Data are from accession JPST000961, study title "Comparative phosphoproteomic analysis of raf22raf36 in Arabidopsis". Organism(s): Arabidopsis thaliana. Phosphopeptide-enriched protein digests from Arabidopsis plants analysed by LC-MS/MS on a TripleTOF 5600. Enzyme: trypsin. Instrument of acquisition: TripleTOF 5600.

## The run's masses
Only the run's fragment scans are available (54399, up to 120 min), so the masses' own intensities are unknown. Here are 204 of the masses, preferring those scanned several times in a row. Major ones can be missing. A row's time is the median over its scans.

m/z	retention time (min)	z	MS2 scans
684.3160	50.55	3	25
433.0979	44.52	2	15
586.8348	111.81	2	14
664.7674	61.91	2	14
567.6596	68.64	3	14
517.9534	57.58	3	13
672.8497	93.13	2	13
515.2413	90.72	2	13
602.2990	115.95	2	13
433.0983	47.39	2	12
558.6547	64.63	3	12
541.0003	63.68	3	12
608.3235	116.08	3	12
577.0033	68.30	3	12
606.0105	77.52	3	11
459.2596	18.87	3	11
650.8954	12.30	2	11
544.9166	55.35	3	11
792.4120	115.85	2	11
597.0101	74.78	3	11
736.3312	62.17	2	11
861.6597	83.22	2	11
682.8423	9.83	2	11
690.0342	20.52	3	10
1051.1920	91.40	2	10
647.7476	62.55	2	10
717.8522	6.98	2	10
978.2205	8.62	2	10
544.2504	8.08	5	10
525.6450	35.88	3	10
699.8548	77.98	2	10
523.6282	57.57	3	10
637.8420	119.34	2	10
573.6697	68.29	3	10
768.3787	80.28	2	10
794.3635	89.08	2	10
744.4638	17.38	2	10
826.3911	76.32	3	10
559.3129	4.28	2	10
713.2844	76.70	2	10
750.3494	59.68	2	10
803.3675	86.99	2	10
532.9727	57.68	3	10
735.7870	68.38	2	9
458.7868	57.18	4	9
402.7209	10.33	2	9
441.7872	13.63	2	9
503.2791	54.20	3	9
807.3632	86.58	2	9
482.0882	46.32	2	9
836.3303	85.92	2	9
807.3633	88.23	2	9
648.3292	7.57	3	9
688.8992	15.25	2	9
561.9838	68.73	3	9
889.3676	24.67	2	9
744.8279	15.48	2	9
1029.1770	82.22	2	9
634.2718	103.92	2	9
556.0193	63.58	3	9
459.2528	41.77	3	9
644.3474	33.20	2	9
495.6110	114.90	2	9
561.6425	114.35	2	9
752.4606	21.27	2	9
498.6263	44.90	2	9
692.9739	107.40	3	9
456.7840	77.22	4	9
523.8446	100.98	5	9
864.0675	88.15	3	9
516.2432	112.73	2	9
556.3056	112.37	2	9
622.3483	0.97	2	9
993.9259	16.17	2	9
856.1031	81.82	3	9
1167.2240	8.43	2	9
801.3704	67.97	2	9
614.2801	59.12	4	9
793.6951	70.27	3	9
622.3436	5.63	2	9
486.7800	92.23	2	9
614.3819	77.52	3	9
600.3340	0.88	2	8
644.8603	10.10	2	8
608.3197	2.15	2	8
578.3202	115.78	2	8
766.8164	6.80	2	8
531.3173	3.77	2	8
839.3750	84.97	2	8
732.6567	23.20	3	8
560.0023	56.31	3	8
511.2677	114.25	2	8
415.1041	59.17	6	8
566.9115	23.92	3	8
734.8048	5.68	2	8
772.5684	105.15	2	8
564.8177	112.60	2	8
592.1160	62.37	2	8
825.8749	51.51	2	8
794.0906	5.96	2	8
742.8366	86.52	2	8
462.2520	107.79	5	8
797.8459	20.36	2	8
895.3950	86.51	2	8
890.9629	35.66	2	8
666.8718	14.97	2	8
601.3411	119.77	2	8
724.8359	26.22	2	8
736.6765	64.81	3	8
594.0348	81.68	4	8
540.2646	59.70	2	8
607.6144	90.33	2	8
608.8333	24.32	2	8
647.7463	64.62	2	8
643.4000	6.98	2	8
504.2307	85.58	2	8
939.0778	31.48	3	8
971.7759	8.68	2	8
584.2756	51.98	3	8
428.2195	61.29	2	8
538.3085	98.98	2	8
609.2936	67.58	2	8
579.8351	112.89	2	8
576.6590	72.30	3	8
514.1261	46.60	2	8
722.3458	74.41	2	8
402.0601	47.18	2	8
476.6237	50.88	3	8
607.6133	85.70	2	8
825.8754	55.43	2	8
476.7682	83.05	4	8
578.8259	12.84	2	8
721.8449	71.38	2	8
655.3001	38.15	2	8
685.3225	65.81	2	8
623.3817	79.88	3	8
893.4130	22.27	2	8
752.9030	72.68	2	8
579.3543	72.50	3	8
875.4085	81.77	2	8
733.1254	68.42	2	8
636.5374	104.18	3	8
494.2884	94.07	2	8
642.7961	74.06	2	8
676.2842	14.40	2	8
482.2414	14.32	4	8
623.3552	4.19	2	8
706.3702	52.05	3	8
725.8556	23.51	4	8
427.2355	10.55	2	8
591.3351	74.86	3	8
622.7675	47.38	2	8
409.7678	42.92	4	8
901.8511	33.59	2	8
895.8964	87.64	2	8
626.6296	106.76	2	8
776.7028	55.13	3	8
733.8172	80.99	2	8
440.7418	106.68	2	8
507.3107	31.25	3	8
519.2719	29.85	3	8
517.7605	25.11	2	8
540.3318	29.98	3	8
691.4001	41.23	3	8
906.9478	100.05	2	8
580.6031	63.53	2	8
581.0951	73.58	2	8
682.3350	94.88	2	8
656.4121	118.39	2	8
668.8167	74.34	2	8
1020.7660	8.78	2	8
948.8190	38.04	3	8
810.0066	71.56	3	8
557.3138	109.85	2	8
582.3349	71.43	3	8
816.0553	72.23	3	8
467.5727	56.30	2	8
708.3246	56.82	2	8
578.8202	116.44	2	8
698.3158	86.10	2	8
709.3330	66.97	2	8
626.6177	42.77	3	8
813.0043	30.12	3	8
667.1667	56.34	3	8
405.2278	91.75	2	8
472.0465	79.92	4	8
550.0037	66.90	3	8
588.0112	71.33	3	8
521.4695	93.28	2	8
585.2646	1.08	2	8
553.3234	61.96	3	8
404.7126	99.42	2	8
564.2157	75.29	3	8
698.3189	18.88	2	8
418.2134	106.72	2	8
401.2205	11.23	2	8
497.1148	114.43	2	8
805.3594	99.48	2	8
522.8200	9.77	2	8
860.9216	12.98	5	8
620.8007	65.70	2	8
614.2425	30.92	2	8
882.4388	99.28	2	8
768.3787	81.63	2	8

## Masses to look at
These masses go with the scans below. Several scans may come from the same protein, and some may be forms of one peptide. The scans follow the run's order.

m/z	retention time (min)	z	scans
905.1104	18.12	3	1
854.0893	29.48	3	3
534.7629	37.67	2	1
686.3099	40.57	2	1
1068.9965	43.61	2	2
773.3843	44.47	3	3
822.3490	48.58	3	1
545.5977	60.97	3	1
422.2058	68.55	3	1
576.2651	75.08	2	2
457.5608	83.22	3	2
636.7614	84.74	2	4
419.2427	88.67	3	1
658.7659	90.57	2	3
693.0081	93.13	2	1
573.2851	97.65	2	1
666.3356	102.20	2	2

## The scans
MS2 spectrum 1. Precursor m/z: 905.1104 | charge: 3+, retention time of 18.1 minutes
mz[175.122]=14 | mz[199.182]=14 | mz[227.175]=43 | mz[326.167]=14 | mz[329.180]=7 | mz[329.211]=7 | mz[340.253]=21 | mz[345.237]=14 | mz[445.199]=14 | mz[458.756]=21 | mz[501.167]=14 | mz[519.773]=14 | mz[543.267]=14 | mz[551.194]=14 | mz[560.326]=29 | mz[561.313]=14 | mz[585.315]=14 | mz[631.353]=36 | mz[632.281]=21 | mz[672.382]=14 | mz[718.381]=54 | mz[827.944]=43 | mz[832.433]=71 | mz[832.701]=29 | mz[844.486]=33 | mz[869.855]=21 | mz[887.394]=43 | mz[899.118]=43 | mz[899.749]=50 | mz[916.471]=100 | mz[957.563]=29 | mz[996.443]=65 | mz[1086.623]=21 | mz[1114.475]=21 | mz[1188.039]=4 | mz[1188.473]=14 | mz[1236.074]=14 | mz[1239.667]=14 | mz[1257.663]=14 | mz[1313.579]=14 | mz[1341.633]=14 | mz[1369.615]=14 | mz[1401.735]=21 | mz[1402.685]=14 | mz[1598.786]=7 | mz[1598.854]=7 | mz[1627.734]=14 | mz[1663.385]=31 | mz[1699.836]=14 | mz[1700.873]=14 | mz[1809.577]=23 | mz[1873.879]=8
Likeliest peptide: LILFGGATALEGNSGGTGT[+79.9663]PTSAGSAGIR [tentative] or LILFGGATALEGNSGGT[+79.9663]GTPTSAGSAGIR [speculative]
Positional isomers that this scan does not fully resolve.
Protein: Serine/threonine-protein phosphatase BSL3 (BSL3, Q9SHS7)
Peak identities (best match): y1 175.12, a2 199.18, b2 227.18, internal-SAGI 329.18, b3 340.25, y6 560.33, y7 631.35, y8 718.38, b9 844.49, parent-H2O+++ 899.12, y10 916.47, b10 957.56, b11 1086.62, b13-H2O 1239.67, b13 1257.66, y15 1369.62, b15 1401.74, b18-H2O 1598.79, y18 1627.73, b19-H3PO4 1699.84

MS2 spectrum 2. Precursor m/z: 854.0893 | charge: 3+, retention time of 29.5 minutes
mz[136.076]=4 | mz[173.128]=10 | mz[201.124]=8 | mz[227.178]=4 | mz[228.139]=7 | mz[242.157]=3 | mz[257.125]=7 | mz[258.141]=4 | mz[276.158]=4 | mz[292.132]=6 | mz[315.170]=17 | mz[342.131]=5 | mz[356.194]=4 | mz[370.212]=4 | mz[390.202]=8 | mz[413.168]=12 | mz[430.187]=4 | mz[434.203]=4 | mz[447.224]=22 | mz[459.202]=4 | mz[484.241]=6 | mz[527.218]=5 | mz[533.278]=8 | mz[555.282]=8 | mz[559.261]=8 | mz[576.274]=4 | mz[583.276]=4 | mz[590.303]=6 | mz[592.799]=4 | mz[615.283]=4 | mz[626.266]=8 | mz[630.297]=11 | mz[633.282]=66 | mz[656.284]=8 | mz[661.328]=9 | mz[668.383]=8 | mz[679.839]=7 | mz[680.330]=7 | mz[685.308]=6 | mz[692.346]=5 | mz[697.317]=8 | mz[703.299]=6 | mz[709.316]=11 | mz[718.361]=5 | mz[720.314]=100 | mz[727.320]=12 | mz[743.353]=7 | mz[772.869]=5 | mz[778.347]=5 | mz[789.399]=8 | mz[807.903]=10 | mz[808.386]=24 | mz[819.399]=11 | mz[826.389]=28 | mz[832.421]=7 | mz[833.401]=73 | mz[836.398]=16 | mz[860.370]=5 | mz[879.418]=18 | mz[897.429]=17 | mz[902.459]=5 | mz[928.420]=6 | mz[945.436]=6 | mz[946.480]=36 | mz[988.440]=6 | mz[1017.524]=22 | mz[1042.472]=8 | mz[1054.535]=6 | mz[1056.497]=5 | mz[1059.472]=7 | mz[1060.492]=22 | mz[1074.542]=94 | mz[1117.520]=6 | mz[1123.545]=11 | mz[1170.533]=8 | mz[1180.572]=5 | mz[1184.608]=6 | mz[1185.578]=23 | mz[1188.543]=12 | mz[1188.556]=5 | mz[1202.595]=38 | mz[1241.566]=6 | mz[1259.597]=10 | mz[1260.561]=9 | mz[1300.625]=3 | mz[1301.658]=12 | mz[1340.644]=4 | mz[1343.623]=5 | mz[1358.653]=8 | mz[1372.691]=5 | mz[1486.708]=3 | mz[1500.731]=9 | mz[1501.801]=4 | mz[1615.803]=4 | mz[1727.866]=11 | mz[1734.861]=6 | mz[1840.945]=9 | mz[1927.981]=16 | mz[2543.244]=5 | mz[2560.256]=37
Likeliest peptide: SINPDEAVAYGAAVQGAILSGEGNEK [firm]
Protein: Heat shock 70 kDa protein 1 (HSP70-1, P22953)
Peak identities: Imm-Y 136.08, a2 173.13, b2 201.12, internal-QGA 257.13, y2-H2O 258.14, y2 276.16, b3 315.17, internal-PDE 342.13, internal-AVQG 356.19, y3 390.20, internal-PDEA 413.17, y4-NH3 430.19, y4 447.22, internal-PDEAVA 583.28, y12-H2O++ 592.80, y6-H2O 615.28, y6 633.28, b6 656.28, y7-NH3 703.30, b7-H2O 709.32, y7 720.31, b7 727.32, b8-H2O 808.39, b8 826.39, y17++ 832.42, y8 833.40, b9-H2O 879.42, b9 897.43, y9 946.48, y10 1017.52, b10-H2O 1042.47, b10 1060.49, y11 1074.54, b11 1117.52, y23++ 1123.55, b12-H2O 1170.53, y24++ 1180.57, y12-H2O 1184.61, y12-NH3 1185.58, b12 1188.56, y12 1202.60, b13-H2O 1241.57, b13 1259.60, y13 1301.66, b14-H2O 1340.64, b14 1358.65, y14 1372.69, b15 1486.71, b18 1727.87, y18 1734.86, b19 1840.95, b20 1927.98, parent 2560.26

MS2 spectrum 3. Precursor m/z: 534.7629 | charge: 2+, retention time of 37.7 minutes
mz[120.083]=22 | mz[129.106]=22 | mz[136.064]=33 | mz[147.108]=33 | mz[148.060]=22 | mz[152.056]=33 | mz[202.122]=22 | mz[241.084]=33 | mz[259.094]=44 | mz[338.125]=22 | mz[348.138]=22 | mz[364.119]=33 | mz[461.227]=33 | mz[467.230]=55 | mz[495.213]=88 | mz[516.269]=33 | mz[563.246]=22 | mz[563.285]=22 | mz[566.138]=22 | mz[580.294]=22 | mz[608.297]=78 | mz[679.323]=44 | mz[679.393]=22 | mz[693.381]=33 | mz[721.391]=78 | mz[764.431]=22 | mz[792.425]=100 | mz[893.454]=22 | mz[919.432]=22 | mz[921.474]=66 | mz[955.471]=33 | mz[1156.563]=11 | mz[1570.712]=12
Likeliest peptide: IDEHLLAEE [firm]
Protein: MLP-like protein 28 (MLP28, Q9SSK9) (or a close relative)
Peak identities: y1 148.06, y2-H2O 259.09, y3 348.14, y4 461.23, b4 495.21, b5 608.30, b6 721.39, a7 764.43, b7 792.43, b8 921.47

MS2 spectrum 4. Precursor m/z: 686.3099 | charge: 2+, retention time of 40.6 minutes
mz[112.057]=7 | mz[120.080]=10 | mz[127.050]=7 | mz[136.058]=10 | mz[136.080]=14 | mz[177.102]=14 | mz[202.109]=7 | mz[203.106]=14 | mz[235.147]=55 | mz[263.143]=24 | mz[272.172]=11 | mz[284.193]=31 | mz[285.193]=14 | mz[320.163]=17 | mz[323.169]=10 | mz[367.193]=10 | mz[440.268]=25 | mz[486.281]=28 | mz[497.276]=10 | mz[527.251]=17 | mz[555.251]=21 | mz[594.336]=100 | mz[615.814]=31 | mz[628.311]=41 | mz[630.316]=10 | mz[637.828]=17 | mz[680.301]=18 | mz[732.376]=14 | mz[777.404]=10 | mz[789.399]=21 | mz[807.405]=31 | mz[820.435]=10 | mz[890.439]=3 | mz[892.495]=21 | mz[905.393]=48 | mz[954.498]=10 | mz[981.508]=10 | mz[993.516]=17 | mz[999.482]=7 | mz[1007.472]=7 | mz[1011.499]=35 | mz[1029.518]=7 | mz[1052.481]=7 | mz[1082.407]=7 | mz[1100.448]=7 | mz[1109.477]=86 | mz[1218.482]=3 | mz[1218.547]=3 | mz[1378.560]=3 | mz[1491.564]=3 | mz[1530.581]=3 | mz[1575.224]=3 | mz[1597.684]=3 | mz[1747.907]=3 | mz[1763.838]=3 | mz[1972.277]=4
Likeliest peptide: YVGFGSS[+79.9663]PGPAPR [fair] or YVGFGS[+79.9663]SPGPAPR [speculative]
Positional isomers that this scan does not fully resolve.
Protein: ADP-ribosylation factor GTPase-activating protein AGD7 (AGD7, O80925)
Peak identities (best match): Imm-F 120.08, a2 235.15, b2 263.14, y2 272.17, b3 320.16, y4 440.27, y5 497.28, y11++ 555.25, y6 594.34, b7-H3PO4 680.30, y9-H3PO4 807.41, y9 905.39, y10-H3PO4 954.50, y11-H3PO4 1011.50, b11 1100.45, y11 1109.48

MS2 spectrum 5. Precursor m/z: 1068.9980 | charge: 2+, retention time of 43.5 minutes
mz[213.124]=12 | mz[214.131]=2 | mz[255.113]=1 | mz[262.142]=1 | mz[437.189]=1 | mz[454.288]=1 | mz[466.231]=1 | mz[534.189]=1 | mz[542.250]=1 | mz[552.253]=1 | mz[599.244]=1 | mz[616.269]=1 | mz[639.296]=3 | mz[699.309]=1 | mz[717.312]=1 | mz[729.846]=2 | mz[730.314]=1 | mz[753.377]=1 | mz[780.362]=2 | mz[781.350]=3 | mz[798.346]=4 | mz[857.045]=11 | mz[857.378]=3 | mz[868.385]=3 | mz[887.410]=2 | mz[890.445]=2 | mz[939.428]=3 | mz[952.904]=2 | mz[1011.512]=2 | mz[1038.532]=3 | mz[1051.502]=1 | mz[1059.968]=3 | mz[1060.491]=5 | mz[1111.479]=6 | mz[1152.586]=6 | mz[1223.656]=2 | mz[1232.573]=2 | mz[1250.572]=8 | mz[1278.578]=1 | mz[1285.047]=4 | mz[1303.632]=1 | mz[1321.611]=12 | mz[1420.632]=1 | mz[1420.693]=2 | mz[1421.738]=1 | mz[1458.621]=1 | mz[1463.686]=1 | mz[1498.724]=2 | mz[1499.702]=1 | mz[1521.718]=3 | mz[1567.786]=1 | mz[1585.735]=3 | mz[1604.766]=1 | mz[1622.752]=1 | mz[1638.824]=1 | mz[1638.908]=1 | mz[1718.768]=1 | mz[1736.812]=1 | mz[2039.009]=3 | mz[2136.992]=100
Likeliest peptide: NGTQNTTVAPDGLTQSPS[+79.9663]LR [good]
Protein: ABC transporter G family member 11 (ABCG11, Q8RXN0)
Peak identities: b3-H2O 255.11, y3-H2O 437.19, y4 552.25, b6-NH3 599.24, b6 616.27, y5 639.30, b7-H2O 699.31, b7 717.31, y7 868.39, b9 887.41, parent-NH3++ 1060.49, y11-H3PO4 1152.59, y12-H3PO4 1223.66, y11-H2O 1232.57, y11 1250.57, y12 1321.61, y13 1420.69, b15 1498.72, y14 1521.72, b16 1585.74, y15-H2O 1604.77, y15 1622.75, y16-H3PO4 1638.82, y16 1736.81, parent 2136.99

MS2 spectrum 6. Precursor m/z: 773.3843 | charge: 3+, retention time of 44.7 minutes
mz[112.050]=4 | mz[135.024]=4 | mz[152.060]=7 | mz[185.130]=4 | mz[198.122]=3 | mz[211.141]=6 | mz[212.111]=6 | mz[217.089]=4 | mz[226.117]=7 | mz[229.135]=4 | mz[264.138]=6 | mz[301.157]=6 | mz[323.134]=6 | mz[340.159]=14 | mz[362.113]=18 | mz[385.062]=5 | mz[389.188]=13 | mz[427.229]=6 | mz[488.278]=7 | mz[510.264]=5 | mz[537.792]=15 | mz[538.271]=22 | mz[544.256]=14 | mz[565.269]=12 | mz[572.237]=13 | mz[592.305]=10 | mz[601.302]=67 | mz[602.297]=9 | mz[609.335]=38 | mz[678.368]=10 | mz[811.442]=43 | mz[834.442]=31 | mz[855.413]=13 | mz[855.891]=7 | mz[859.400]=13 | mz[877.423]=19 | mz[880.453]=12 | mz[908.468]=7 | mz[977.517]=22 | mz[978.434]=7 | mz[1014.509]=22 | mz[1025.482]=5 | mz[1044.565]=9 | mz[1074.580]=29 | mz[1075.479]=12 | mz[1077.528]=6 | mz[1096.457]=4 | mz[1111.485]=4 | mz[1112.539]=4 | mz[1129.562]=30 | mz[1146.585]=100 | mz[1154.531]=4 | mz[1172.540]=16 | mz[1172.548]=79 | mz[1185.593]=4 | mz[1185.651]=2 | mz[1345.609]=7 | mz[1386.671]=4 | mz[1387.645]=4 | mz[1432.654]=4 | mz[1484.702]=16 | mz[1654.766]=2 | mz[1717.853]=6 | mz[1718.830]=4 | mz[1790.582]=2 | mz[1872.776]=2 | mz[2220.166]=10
Likeliest peptide: VGIPNQPQPSQPPS[+79.9663]PIPANGSR [good]
Protein: Similarity to transcription regulator (Q9FK48)
Peak identities: internal-QP-CO 198.12, internal-QP 226.12, y6++ 301.16, internal-PNQ 340.16, internal-PPS[+79.9663] 362.11, y11-H3PO4++ 537.79, internal-PNQPQ 565.27, b6-NH3 592.31, y6 601.30, b6 609.34, y8 811.44, b8 834.44, y16++ 855.41, y9-H3PO4 880.45, y10-H3PO4 977.52, y9 978.43, y11-H3PO4 1074.58, y10 1075.48, b11-NH3 1129.56, b11 1146.59, y11-H2O 1154.53, y11 1172.55, y13 1387.65, y14 1484.70, b16 1717.85

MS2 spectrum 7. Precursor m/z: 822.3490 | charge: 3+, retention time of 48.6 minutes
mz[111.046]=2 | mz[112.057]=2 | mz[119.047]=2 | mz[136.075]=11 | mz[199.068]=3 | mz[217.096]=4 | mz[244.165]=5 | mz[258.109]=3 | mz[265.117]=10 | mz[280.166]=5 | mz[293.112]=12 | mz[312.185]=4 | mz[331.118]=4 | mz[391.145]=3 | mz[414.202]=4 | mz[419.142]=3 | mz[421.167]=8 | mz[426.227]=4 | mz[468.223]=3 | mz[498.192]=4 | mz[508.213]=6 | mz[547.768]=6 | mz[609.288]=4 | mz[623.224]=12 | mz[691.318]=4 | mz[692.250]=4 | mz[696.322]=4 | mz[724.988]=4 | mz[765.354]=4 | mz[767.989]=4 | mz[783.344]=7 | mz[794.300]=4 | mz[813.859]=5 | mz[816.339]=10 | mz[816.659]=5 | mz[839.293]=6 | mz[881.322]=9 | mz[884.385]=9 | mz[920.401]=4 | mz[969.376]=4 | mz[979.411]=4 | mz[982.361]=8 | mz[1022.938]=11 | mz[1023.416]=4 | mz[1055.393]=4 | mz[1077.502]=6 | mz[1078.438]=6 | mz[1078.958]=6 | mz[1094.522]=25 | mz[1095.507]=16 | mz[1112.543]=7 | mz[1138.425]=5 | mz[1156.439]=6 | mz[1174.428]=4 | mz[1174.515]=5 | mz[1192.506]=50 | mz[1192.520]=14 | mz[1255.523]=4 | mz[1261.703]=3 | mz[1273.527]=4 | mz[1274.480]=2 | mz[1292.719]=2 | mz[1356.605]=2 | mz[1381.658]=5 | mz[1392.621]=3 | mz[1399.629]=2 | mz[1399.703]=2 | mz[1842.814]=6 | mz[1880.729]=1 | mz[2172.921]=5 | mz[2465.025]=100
Likeliest peptide: YEQSDSEFSTVPLTSSNS[+79.9663]NHR [good] or YEQSDSEFSTVPLTSS[+79.9663]NSNHR [speculative]
Positional isomers that this scan does not fully resolve.
Protein: Golgin candidate 4 (GC4, Q8VYU6)
Peak identities (best match): Imm-Y 136.08, internal-EQ 258.11, a2 265.12, b2 293.11, internal-SDSE 419.14, b3 421.17, y3 426.23, b4 508.21, y10-H3PO4++ 547.77, y5-H3PO4 609.29, b5 623.22, b6-H2O 692.25, y6-H3PO4 696.32, y20+++ 767.99, y7-H3PO4 783.34, y6 794.30, y14++ 813.86, parent-H2O+++ 816.34, parent-NH3+++ 816.66, b7 839.29, y7 881.32, y8-H3PO4 884.39, y17++ 979.41, y8 982.36, y18++ 1022.94, b9-H2O 1055.39, y9-NH3 1078.44, y10-H3PO4 1094.52, b10-H2O 1156.44, y10-H2O 1174.52, y10 1192.51, b11-H2O 1255.52, b11 1273.53, y13-H3PO4 1381.66, y12 1392.62, y16 1842.81, y19 2172.92, parent 2465.03

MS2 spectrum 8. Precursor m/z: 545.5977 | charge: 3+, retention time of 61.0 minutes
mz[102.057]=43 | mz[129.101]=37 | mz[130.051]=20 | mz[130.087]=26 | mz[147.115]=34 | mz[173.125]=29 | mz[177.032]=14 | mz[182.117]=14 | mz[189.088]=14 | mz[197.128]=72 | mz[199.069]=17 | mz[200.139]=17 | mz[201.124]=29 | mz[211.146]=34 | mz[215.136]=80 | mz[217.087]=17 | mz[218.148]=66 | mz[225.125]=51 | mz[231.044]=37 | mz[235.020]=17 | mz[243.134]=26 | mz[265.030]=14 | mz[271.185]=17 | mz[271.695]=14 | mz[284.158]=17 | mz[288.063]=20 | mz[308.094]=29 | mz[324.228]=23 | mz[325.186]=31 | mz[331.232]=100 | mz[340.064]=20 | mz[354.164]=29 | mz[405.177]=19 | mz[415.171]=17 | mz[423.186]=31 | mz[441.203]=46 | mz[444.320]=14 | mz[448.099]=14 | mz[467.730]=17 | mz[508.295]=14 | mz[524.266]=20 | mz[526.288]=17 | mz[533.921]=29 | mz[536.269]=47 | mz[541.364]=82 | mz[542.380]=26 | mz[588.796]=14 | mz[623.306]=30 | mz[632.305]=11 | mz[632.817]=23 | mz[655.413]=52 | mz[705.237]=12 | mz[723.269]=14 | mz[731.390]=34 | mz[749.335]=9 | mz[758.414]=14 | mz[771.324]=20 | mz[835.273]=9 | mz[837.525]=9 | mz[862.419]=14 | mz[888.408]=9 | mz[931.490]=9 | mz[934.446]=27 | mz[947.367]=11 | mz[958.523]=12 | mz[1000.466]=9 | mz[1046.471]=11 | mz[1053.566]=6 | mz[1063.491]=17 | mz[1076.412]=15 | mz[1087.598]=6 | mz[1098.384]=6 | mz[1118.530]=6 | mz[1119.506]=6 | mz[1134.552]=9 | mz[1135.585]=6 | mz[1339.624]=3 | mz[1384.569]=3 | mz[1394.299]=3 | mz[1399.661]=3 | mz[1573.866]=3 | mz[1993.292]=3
Likeliest peptide: ELESIC[+305.0682]NPIIAK [good]
Protein: Heat shock 70 kDa protein 1 (HSP70-1, P22953) (or a close relative)
Peak identities: a1 102.06, y1-H2O 129.10, y1-NH3 130.09, y1 147.12, y2-H2O 200.14, y2-NH3 201.12, internal-PI 211.15, a2 215.14, y2 218.15, b2-H2O 225.13, b2 243.13, y5++ 271.19, internal-PII 324.23, internal-NPI 325.19, y3 331.23, b3-H2O 354.16, b4-H2O 441.20, y4 444.32, y5 541.36, y8++ 588.80, y9-H2O++ 623.31, y9++ 632.31, y6 655.41, y7-NH3 1046.47, y7 1063.49, b7-H2O 1076.41

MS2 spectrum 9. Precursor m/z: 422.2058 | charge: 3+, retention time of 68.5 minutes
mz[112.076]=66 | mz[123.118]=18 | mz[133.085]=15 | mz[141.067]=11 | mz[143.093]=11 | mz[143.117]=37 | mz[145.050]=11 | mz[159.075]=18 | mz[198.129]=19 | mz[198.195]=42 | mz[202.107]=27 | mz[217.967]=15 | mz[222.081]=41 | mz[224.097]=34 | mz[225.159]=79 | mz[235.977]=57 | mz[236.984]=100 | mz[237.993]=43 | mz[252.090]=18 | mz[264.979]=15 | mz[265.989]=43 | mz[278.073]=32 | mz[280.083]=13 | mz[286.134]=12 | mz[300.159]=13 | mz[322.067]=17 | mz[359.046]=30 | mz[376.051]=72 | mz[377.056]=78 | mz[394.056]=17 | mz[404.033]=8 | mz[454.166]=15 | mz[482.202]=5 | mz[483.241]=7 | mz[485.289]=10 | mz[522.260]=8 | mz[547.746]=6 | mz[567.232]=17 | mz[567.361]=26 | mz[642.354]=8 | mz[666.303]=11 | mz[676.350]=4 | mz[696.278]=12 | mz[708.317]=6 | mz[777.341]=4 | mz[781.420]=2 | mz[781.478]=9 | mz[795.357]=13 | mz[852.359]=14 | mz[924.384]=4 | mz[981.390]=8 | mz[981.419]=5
Likeliest peptide: GLIGEVIC[+305.0682]R [tentative]
Protein: Nucleoside diphosphate kinase 1 (NDK1, P39207), if the peptide is right
Peak identities: a2 143.12, y6-H2O++ 482.20, y7++ 547.75, y3 696.28, y4 795.36, y5 924.38, y6 981.42

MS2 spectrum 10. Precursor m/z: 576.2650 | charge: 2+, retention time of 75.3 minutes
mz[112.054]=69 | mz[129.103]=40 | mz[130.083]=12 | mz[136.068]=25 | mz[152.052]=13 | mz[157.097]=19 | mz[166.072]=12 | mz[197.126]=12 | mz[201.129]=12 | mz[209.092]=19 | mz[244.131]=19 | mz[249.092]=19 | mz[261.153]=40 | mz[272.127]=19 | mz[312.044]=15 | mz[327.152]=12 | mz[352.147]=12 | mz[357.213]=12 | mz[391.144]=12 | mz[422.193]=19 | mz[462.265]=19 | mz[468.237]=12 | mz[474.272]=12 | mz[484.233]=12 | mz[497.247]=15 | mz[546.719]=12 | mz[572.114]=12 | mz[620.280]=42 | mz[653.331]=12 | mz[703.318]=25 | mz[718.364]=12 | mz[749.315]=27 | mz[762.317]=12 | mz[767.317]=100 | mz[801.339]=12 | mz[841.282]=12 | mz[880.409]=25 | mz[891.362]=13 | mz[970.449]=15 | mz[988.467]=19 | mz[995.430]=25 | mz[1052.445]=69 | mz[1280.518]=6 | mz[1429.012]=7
Likeliest peptide: VGDIM[+15.9949]TEENK [firm]
Protein: CBS domain-containing protein CBSX3, mitochondrial (CBSX3, Q9LEV3)
Peak identities: a2 129.10, y1-NH3 130.08, b2 157.10, a3 244.13, y2 261.15, b3 272.13, y5 620.28, y6-CH4SO 703.32, y6-H2O 749.32, b7 762.32, y6 767.32, y7 880.41, b8 891.36, y8 995.43, y9 1052.45

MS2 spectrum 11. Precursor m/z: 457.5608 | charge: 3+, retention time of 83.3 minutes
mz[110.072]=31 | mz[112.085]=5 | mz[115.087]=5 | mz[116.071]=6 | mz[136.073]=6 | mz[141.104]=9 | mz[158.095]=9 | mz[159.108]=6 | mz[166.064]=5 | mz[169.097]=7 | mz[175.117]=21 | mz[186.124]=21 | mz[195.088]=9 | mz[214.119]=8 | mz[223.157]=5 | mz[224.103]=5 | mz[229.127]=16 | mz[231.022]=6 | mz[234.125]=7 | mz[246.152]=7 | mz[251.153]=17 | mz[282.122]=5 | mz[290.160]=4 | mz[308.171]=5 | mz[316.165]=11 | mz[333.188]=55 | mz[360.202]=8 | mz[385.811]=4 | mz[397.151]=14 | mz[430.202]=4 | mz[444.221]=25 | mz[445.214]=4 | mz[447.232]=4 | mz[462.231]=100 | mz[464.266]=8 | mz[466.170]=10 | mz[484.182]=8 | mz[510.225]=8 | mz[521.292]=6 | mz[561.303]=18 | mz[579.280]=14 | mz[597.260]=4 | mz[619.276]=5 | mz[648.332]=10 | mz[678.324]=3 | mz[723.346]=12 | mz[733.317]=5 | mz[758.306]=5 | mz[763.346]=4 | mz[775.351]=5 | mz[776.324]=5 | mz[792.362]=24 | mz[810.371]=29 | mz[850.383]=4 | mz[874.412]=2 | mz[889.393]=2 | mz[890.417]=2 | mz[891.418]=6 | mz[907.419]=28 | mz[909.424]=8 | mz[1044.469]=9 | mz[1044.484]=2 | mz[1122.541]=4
Likeliest peptide: NVIHGSDSVESAR [firm]
Protein: Nucleoside diphosphate kinase 1 (NDK1, P39207)
Peak identities: Imm-H 110.07, y1-NH3 158.10, y1 175.12, a2 186.12, internal-HG 195.09, b2 214.12, y2-NH3 229.13, y2 246.15, internal-IHG 308.17, y3-NH3 316.17, y3 333.19, y4-H2O 444.22, b4-NH3 447.23, y4 462.23, b4 464.27, b5 521.29, y5 561.30, y11++ 579.28, y6 648.33, b7 723.35, y7 763.35, b8-H2O 792.36, b8 810.37, y8 850.38, y9-H2O 889.39, b9-H2O 891.42, y9 907.42, b9 909.42, y10 1044.47

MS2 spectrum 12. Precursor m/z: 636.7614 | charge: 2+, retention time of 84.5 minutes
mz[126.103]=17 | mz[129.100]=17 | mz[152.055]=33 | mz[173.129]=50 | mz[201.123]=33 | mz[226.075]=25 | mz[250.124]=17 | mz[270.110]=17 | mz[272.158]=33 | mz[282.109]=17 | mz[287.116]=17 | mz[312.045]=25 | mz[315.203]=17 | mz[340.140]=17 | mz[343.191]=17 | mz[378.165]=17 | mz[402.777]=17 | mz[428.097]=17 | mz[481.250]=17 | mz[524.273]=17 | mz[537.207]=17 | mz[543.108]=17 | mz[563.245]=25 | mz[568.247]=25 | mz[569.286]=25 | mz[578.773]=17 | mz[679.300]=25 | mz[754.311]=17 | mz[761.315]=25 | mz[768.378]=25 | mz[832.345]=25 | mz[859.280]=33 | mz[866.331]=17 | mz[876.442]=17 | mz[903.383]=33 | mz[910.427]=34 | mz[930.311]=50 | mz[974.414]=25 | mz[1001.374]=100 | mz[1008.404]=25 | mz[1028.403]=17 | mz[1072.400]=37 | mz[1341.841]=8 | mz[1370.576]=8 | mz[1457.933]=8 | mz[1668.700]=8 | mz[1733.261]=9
Likeliest peptide: ALSAAAHQS[+79.9663]T[+79.9663]R [good]
Protein: RNA pseudouridine synthase 4, mitochondrial (At3g19440, Q9LT72)
Peak identities: b3 272.16, b4 343.19, y6-H3PO4 761.32, y7-H3PO4 832.35, y6 859.28, y8-H3PO4 903.38, y7 930.31, y8 1001.37

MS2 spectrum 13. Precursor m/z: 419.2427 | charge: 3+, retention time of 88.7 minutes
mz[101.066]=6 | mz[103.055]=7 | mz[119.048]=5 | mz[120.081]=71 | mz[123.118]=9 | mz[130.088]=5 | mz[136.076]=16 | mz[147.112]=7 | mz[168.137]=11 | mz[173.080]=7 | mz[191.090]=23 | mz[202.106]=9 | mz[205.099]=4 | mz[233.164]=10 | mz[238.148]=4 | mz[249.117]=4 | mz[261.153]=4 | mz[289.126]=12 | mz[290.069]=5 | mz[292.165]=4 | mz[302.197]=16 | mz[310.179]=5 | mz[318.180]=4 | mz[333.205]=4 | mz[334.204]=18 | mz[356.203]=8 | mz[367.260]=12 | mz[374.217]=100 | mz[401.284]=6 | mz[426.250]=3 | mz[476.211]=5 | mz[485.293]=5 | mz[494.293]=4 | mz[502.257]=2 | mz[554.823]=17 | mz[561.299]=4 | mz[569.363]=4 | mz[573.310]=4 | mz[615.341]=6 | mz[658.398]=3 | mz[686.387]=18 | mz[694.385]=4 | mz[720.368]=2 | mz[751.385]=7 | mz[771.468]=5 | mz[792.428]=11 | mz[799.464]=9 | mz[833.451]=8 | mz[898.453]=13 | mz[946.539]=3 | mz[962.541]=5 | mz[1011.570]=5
Likeliest peptide: unknown

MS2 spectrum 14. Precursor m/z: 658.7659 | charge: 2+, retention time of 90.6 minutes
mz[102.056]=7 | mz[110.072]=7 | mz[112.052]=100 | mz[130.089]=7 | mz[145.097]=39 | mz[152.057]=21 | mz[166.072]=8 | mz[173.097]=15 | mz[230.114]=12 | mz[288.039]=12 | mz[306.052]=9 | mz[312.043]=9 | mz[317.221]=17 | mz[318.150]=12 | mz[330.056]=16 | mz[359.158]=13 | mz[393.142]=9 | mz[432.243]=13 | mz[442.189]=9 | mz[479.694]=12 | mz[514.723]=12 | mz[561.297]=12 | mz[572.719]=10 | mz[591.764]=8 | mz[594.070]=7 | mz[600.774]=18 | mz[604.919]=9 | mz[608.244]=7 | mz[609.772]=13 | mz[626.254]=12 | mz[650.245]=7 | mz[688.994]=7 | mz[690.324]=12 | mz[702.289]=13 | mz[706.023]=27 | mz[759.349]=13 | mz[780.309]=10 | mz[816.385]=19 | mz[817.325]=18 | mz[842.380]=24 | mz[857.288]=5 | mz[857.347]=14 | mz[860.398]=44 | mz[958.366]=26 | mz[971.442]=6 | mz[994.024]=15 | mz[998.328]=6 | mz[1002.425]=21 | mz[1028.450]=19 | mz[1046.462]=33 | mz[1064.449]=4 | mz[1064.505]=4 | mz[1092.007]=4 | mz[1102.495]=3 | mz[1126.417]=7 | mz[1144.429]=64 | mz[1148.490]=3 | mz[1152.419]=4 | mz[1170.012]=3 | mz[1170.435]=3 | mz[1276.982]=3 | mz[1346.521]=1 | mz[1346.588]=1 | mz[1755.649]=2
Likeliest peptide: TAGETS[+79.9663]EEDGLK [good] or TAGET[+79.9663]SEEDGLK [speculative]
Positional isomers that this scan does not fully resolve.
Protein: Protein REDUCED CHLOROPLAST COVERAGE 1 (REC1, F4HS99)
Peak identities (best match): Imm-E 102.06, a2 145.10, b3 230.11, y3 317.22, b4 359.16, y4 432.24, b5-H2O 442.19, y8++ 479.69, y5 561.30, y10++ 572.72, y11++ 608.24, parent-H3PO4++ 609.77, parent-NH3++ 650.25, y6 690.32, y7-H3PO4 759.35, y8-H3PO4 860.40, y8 958.37, y10-H3PO4 1046.46, y10-H2O 1126.42, y10 1144.43, b11-H2O 1152.42, b11 1170.44

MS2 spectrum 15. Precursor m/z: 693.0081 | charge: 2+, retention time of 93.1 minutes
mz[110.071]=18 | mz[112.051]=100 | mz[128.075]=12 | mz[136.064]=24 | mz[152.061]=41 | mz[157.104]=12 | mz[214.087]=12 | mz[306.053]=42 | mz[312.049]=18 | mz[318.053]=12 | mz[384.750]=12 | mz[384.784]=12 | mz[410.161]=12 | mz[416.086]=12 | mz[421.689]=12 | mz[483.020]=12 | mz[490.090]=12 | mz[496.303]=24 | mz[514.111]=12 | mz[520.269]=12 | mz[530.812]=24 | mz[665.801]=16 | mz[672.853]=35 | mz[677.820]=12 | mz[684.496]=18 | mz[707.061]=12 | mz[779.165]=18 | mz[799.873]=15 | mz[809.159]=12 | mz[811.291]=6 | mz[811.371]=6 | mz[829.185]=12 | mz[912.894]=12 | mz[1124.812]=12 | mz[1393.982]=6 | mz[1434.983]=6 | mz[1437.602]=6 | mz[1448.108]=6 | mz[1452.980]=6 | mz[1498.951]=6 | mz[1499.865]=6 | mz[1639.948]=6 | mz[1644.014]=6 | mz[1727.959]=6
Likeliest peptide: no reliable match

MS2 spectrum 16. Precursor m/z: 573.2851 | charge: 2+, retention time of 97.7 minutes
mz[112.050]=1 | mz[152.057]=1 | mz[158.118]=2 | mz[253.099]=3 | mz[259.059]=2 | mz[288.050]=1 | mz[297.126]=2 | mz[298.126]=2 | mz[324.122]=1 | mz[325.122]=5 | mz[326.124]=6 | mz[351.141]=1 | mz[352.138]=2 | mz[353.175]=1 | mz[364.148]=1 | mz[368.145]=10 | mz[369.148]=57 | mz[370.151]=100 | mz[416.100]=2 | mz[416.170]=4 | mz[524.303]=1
Likeliest peptide: SLSPKPPS[+79.9663]PR [speculative] or S[+79.9663]LSPKPPSPR [speculative] or SLS[+79.9663]PKPPSPR [speculative]
Positional isomers that this scan does not fully resolve.
Protein: Protein IQ-DOMAIN 14 (IQD14, Q8LPG9), if the peptide is right
Peak identities (best match): parent-H3PO4++ 524.30

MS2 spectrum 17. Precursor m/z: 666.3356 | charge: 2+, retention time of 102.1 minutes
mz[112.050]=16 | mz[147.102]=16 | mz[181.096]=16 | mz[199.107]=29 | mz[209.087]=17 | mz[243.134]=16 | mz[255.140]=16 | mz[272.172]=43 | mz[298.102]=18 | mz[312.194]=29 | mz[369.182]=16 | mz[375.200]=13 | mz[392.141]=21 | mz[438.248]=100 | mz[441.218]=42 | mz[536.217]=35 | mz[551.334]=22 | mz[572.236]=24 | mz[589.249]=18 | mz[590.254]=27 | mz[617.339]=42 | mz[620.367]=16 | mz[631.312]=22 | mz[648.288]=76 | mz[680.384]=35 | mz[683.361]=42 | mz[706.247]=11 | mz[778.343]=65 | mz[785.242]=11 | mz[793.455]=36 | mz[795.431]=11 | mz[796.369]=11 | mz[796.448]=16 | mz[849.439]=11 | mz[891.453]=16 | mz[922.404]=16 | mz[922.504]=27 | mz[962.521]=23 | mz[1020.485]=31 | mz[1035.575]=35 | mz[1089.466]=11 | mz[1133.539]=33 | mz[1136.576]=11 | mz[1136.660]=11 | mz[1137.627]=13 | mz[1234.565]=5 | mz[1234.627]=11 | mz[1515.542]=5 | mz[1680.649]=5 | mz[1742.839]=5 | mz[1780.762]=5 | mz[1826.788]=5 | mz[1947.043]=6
Likeliest peptide: PTLEIEIPS[+79.9663]PR [firm]
Protein: At5g13560 (At5g13560, Q8GY46)
Peak identities: b2-H2O 181.10, b2 199.11, internal-LE 243.13, y2 272.17, b3 312.19, y4-H3PO4 438.25, y4 536.22, y5-H3PO4 551.33, parent-H3PO4++ 617.34, y6-H3PO4 680.38, b6 683.36, y6 778.34, y7-H3PO4 793.46, b7 796.45, y8-H3PO4 922.50, b9-H3PO4 962.52, y8 1020.49, y9-H3PO4 1035.58, y9 1133.54, y10 1234.63

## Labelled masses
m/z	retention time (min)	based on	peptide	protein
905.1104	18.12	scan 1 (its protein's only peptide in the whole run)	LILFGGATALEGNSGGTGT[+79.9663]PTSAGSAGIR (site uncertain)	BSL3 (rests on one peptide)
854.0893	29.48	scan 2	SINPDEAVAYGAAVQGAILSGEGNEK	HSP70-1
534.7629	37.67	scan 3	IDEHLLAEE	MLP28 (or a close relative)
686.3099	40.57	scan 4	YVGFGSS[+79.9663]PGPAPR (site uncertain)	AGD7
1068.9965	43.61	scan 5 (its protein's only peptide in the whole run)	NGTQNTTVAPDGLTQSPS[+79.9663]LR	ABCG11 (rests on one peptide)
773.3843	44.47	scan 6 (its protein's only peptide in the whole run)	VGIPNQPQPSQPPS[+79.9663]PIPANGSR	Similarity to transcription regulator (Q9FK48) (rests on one peptide)
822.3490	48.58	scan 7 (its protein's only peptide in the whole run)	YEQSDSEFSTVPLTSSNS[+79.9663]NHR (site uncertain)	GC4 (rests on one peptide)
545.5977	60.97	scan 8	ELESIC[+305.0682]NPIIAK	HSP70-1 (or a close relative)
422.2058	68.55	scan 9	GLIGEVIC[+305.0682]R (only a guess)	NDK1, if the peptide is right
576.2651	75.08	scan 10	VGDIM[+15.9949]TEENK	CBSX3
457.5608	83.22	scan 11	NVIHGSDSVESAR	NDK1
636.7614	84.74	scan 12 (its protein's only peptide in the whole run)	ALSAAAHQS[+79.9663]T[+79.9663]R	At3g19440 (rests on one peptide)
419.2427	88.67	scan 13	no label	-
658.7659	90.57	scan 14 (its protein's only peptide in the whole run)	TAGETS[+79.9663]EEDGLK (site uncertain)	REC1 (rests on one peptide)
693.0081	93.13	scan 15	no label	-
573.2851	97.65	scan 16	SLSPKPPS[+79.9663]PR (only a guess)	IQD14, if the peptide is right
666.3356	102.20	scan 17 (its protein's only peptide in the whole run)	PTLEIEIPS[+79.9663]PR	At5g13560 (Q8GY46) (rests on one peptide)

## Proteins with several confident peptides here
- Scans 2 and 8: 2 peptides of Heat shock 70 kDa protein 1 (HSP70-1, P22953). These scans cover residues 368-393 and 604-615 of its 651 residues. 1 of the peptides could also come from a close relative.